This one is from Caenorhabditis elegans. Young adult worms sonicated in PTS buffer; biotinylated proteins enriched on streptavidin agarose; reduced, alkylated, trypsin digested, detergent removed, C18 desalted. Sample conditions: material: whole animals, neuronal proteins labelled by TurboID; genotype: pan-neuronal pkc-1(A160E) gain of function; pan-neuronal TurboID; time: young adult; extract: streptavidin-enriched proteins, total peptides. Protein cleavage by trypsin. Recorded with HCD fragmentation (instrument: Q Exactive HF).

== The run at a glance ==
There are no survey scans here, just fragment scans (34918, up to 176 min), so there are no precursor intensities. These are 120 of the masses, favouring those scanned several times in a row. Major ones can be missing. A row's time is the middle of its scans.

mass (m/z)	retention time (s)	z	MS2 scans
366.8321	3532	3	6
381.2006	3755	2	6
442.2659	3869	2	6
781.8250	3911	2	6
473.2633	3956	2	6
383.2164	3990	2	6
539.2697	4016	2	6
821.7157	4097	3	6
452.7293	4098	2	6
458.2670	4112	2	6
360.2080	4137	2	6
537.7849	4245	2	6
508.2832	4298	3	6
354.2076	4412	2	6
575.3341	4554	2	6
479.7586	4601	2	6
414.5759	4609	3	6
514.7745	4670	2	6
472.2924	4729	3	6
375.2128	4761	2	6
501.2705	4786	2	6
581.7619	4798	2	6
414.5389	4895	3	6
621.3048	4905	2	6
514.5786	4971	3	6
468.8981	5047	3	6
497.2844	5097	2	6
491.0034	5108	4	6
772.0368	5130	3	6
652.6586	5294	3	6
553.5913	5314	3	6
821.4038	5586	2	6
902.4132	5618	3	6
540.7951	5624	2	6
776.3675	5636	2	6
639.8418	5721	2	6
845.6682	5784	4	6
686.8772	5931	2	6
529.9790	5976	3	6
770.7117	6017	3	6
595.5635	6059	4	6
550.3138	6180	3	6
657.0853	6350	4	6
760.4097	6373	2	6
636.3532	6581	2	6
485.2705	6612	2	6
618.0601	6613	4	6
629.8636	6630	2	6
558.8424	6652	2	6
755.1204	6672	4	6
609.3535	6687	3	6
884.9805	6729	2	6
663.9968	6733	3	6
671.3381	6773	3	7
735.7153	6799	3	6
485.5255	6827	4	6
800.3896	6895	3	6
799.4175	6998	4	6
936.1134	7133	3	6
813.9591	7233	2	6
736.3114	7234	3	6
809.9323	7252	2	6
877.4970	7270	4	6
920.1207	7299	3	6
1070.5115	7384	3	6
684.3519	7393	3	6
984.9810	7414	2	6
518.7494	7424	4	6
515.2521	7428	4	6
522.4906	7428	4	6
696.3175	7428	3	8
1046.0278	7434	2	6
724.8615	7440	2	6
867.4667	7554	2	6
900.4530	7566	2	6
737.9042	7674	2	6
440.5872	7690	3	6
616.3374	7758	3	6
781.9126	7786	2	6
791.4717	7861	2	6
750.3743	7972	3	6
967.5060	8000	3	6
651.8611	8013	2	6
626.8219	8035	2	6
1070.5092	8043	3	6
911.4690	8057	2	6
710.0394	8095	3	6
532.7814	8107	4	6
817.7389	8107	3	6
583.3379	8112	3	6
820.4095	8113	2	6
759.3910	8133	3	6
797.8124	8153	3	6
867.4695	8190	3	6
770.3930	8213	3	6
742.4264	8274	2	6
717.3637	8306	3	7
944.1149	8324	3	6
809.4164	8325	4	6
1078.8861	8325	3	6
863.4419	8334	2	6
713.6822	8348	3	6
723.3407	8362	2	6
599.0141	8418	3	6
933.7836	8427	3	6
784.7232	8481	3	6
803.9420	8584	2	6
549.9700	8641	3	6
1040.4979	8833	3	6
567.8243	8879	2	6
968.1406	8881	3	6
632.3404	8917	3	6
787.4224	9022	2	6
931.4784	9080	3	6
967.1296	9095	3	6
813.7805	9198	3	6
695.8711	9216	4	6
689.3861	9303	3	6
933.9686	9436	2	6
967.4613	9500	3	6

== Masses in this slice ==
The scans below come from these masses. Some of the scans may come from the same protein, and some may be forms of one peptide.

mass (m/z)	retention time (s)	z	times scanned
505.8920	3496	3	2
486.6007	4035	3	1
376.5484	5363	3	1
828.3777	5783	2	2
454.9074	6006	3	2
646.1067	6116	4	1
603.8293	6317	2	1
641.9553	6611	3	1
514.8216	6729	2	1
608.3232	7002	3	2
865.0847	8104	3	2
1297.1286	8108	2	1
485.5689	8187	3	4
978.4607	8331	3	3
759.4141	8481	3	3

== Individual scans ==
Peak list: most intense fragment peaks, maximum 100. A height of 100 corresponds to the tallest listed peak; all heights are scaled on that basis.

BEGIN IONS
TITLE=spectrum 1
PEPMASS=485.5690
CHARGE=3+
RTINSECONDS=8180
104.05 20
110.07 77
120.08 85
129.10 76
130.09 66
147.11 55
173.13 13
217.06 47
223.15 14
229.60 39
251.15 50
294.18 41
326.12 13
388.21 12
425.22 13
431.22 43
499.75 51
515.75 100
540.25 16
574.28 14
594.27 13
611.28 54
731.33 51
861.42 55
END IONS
Matches:
* C[Pyro-carbamidomethyl]TVLHHIADMFK - 0.70
Ion assignments: 515.75 b9^2, 120.08 Imm-F, 110.07 Imm-H, 129.10 y1-H2O, 130.09 y1-NH3, 147.11 y1, 861.42 y7, 611.28 y5, 731.33 b6, 499.75 y8^2, 251.15 int(LH), 217.06 a2, 431.22 y7^2, 294.18 y2, 104.05 Imm-M, 540.25 y4, 223.15 int(LH-CO), 594.27 b5, 326.12 b3-H2O, 425.22 y3, 388.21 int(LHH)

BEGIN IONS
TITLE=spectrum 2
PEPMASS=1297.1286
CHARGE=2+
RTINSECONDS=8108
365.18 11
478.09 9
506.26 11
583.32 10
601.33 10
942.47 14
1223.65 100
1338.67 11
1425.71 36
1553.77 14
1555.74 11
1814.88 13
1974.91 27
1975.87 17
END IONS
Matches:
* STGFLIC[Carbamidomethyl]NFQSDPALMTTTYAVR - 0.90
Ion assignments: 1223.65 y11, 1425.71 y13, 1974.91 y17, 942.47 y8, 1553.77 y14, 1814.88 y16, 506.26 b5, 1338.67 y12, 601.33 b6-H2O

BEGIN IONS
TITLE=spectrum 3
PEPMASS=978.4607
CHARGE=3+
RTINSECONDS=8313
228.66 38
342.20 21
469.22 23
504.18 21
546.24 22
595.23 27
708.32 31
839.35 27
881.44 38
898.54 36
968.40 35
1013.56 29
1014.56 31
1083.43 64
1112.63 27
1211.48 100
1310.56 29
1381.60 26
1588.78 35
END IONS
Matches:
* VVDTSGIPFHSPAMLAVQDEMIEC[Carbamidomethyl]MR - 0.90
Ion assignments: 1211.48 y9, 1083.43 y8, 968.40 y7, 708.32 y5, 1310.56 y10, 839.35 y6, 595.23 y4, 1381.60 y11

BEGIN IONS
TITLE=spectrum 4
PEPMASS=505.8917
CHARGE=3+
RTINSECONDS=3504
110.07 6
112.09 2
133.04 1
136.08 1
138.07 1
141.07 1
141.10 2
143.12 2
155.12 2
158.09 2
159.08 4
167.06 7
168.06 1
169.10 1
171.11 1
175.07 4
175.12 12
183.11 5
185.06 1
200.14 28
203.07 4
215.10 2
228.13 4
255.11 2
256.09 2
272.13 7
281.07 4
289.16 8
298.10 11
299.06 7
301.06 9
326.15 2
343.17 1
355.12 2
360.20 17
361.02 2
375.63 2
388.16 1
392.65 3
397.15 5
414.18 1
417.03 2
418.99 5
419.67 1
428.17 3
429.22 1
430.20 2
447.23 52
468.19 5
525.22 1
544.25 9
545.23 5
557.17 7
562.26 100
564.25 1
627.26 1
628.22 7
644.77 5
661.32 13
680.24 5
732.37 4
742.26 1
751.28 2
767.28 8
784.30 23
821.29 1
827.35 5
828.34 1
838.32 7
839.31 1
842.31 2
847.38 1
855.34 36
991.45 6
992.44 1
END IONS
Matches:
* NIC[Carbamidomethyl]HGSDAVDSANR - 0.99
Ion assignments: 562.26 y5, 447.23 y4, 855.34 b8, 200.14 a2, 784.30 b7, 360.20 y3, 661.32 y6, 175.12 y1, 298.10 int(C[Carbamidomethyl]H), 544.25 y5-H2O, 767.28 b7-NH3, 289.16 y2, 838.32 b8-NH3, 272.13 y2-NH3, 991.45 y10, 110.07 Imm-H, 397.15 int(HGSD), 827.35 a8, 644.77 y12^2, 545.23 y5-NH3, 732.37 y7, 203.07 int(SD), 228.13 b2, 159.08 int(SA), 175.07 int(SD-CO), 392.65 b7^2, 428.17 b8^2, 143.12 int(AV-CO), 430.20 y4-NH3, 215.10 int(VD), 158.09 y1-NH3, 112.09 Imm-R-NH3, 355.12 int(C[Carbamidomethyl]HG), 388.16 b3, 525.22 b4, 343.17 y3-NH3, 185.06 int(SD-H2O), 429.22 y4-H2O, 133.04 Imm-C(cam), 171.11 int(AV), 141.07 int(SA-H2O)

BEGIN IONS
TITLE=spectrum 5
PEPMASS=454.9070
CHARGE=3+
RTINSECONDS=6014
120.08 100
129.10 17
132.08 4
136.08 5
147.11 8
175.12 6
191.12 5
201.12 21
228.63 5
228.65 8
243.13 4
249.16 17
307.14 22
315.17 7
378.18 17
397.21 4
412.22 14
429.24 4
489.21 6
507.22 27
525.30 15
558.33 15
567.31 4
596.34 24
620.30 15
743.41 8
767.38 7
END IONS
Matches:
* KADPIAFIEAC[Carbamidomethyl]K - 0.99
Ion assignments: 120.08 Imm-F, 507.22 y4, 596.34 b6, 307.14 y2, 129.10 y1-H2O, 378.18 y3, 620.30 y5, 525.30 b5, 412.22 b4, 743.41 b7, 147.11 y1, 767.38 y6, 315.17 b3, 489.21 y4-H2O, 397.21 int(ADPI), 243.13 int(IE)

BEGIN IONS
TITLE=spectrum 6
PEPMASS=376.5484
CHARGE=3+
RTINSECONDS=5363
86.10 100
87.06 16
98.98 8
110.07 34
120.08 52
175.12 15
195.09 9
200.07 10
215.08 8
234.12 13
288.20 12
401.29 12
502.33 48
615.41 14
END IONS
Matches:
* NFGGHITLIR - 0.99
Ion assignments: 86.10 Imm-L/I, 120.08 Imm-F, 502.33 y4, 110.07 Imm-H, 87.06 a1, 175.12 y1, 615.41 y5, 234.12 a2, 288.20 y2, 401.29 y3, 195.09 int(GH)

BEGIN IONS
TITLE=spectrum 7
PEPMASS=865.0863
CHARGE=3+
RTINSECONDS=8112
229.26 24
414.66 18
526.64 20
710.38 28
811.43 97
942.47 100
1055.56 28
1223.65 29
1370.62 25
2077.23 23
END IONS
Matches:
* STGFLIC[Carbamidomethyl]NFQSDPALMTTTYAVR - 0.60
Ion assignments: 942.47 y8, 811.43 y7, 1223.65 y11, 710.38 y6, 1055.56 y9, 1370.62 b12

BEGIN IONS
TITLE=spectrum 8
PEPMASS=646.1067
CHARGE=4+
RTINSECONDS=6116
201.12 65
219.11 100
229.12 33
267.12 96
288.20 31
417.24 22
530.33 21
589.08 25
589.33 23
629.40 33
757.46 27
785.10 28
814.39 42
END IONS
Matches:
* IDPNKHLEHVVEKDGIQVIELR - 0.90
Ion assignments: 201.12 a2, 629.40 y5, 229.12 b2, 288.20 y2, 785.10 y20^3, 757.46 y6, 589.08 y20^4, 589.33 y20^4 13C, 417.24 y3, 530.33 y4

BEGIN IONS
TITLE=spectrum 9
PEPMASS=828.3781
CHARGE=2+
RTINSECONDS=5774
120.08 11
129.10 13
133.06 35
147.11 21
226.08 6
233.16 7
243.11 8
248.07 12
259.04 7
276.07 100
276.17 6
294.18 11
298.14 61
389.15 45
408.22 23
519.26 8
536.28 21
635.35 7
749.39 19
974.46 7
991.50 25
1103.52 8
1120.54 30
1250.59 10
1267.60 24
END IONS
Matches:
* DC[Carbamidomethyl]LFENQNVQNFK - 0.99
Ion assignments: 276.07 b2, 389.15 b3, 1120.54 y9, 991.50 y8, 1267.60 y10, 408.22 y3, 536.28 y4, 147.11 y1, 749.39 y6, 129.10 y1-H2O, 248.07 a2, 294.18 y2, 120.08 Imm-F, 519.26 y4-NH3, 243.11 int(NQ), 1103.52 y9-NH3, 635.35 y5, 974.46 y8-NH3

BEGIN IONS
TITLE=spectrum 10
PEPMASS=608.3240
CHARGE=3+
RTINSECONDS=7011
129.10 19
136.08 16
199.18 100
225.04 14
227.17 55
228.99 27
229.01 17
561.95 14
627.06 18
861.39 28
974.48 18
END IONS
Matches:
* LILLDGSHLYMQTYR - 0.60
Ion assignments: 199.18 a2, 227.17 b2, 861.39 y6, 974.48 y7, 136.08 Imm-Y

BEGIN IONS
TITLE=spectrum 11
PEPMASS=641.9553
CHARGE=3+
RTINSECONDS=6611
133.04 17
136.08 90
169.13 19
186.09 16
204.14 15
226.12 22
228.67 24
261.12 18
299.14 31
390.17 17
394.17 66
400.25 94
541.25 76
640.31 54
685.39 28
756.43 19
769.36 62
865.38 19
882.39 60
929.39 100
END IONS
Matches:
* VGDPQEANAIC[Carbamidomethyl]EVFC[Carbamidomethyl]SK - 0.90
Ion assignments: 929.39 y7, 541.25 y4, 394.17 y3, 769.36 y6, 882.39 b9, 640.31 y5, 226.12 int(PQ), 865.38 b9-NH3, 133.04 Imm-C(cam), 186.09 int(AN)

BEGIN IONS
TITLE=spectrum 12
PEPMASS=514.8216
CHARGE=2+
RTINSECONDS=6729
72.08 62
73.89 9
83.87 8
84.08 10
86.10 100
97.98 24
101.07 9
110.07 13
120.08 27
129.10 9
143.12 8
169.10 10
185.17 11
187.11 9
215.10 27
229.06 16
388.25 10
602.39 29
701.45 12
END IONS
Matches:
* VDIVTLLQK - 0.99
Ion assignments: 86.10 Imm-L/I, 72.08 Imm-V, 602.39 y5, 215.10 b2, 701.45 y6, 388.25 y3, 84.08 Imm-K-NH3, 129.10 y1-H2O, 101.07 Imm-Q, 187.11 a2

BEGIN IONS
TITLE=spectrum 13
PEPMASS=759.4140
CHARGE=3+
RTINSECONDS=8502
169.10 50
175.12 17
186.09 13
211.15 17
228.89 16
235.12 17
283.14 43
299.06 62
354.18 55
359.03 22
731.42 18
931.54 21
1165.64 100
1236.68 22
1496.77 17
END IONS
Matches:
* IPANAVTIEMAPHSLMQAILR - 0.90
Ion assignments: 1165.64 y10, 354.18 int(PANA), 169.10 int(PA), 283.14 int(PAN), 1236.68 y11, 931.54 y8, 731.42 y6, 235.12 int(PH), 211.15 b2, 175.12 y1, 1496.77 y13, 186.09 int(AN)

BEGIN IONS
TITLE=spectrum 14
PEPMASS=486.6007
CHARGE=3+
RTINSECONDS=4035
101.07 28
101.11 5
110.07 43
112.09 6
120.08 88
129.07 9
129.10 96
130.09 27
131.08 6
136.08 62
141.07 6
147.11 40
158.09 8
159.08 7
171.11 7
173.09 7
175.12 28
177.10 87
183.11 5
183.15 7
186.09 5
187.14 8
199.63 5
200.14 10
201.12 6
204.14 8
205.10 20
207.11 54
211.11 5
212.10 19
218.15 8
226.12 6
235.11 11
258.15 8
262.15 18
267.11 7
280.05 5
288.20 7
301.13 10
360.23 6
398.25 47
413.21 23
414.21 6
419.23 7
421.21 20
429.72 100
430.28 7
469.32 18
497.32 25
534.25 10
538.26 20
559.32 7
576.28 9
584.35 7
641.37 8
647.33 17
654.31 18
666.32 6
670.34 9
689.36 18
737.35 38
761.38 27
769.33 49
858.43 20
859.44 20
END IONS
Matches:
* RIQVSGQLYHEK - 0.99
Ion assignments: 129.10 y1-H2O, 136.08 Imm-Y, 207.11 y3^2, 398.25 b3, 110.07 Imm-H, 147.11 y1, 101.07 Imm-Q, 130.09 y1-NH3, 497.32 b4, 413.21 y3, 469.32 a4, 689.36 y5, 647.33 b11-H2O^2, 576.28 y4, 641.37 b6, 258.15 y2-H2O, 584.35 b5, 112.09 Imm-R-NH3, 101.11 Imm-K, 199.63 b3^2

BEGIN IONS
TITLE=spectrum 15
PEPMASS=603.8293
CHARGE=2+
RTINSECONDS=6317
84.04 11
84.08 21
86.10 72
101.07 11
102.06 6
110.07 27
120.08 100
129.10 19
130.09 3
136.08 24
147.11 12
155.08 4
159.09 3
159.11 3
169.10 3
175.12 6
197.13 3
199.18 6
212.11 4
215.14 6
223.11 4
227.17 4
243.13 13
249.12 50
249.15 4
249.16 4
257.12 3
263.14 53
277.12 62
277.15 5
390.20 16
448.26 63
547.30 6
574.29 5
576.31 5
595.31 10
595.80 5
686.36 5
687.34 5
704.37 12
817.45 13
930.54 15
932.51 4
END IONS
Matches:
* FELLQQPGFK - 0.99
Ion assignments: 120.08 Imm-F, 86.10 Imm-L/I, 448.26 y4, 277.12 b2, 249.12 a2, 84.08 Imm-K-NH3, 129.10 y1-H2O, 390.20 b3, 930.54 y8, 817.45 y7, 243.13 int(EL), 704.37 y6, 147.11 y1, 84.04 Imm-E-H2O, 101.07 Imm-Q, 595.31 prec-NH3^2, 215.14 int(EL-CO), 199.18 int(LL-CO), 102.06 Imm-E, 687.34 y6-NH3, 277.15 y2-NH3, 576.31 y5, 227.17 int(LL), 155.08 int(PG), 257.12 int(QQ), 130.09 y1-NH3

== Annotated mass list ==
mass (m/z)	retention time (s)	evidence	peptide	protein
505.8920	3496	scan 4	NIC[Carbamidomethyl]HGSDAVDSANR	ndk-1
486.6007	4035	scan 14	RIQVSGQLYHEK	fasn-1
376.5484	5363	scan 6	NFGGHITLIR	fasn-1
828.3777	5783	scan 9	DC[Carbamidomethyl]LFENQNVQNFK	fasn-1
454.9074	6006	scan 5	KADPIAFIEAC[Carbamidomethyl]K	fasn-1
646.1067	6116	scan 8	IDPNKHLEHVVEKDGIQVIELR	fasn-1
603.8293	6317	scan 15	FELLQQPGFK	fasn-1
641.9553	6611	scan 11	VGDPQEANAIC[Carbamidomethyl]EVFC[Carbamidomethyl]SK	fasn-1
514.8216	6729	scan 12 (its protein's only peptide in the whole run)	VDIVTLLQK	smk-1 (rests on one peptide)
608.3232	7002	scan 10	LILLDGSHLYMQTYR (uncertain)	fasn-1, if the peptide is right
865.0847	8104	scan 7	STGFLIC[Carbamidomethyl]NFQSDPALMTTTYAVR (uncertain)	fasn-1, if the peptide is right
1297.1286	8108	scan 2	STGFLIC[Carbamidomethyl]NFQSDPALMTTTYAVR	fasn-1
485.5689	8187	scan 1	C[Pyro-carbamidomethyl]TVLHHIADMFK (uncertain)	fasn-1, if the peptide is right
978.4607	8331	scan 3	VVDTSGIPFHSPAMLAVQDEMIEC[Carbamidomethyl]MR	fasn-1
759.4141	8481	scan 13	IPANAVTIEMAPHSLMQAILR	fasn-1

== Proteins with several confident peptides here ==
- Scans 2, 3, 5, 6, 8, 9, 11, 13, 14 and 15: 10 peptides of Fatty acid synthase (fasn-1, P91871). These scans cover residues 335-351, 714-739, 792-812, 1104-1125, 1151-1162, 1393-1404, 1459-1481, 2069-2081, 2496-2505 and 2549-2558 of its 2613 residues. Scans 1, 7 and 10 may belong here too.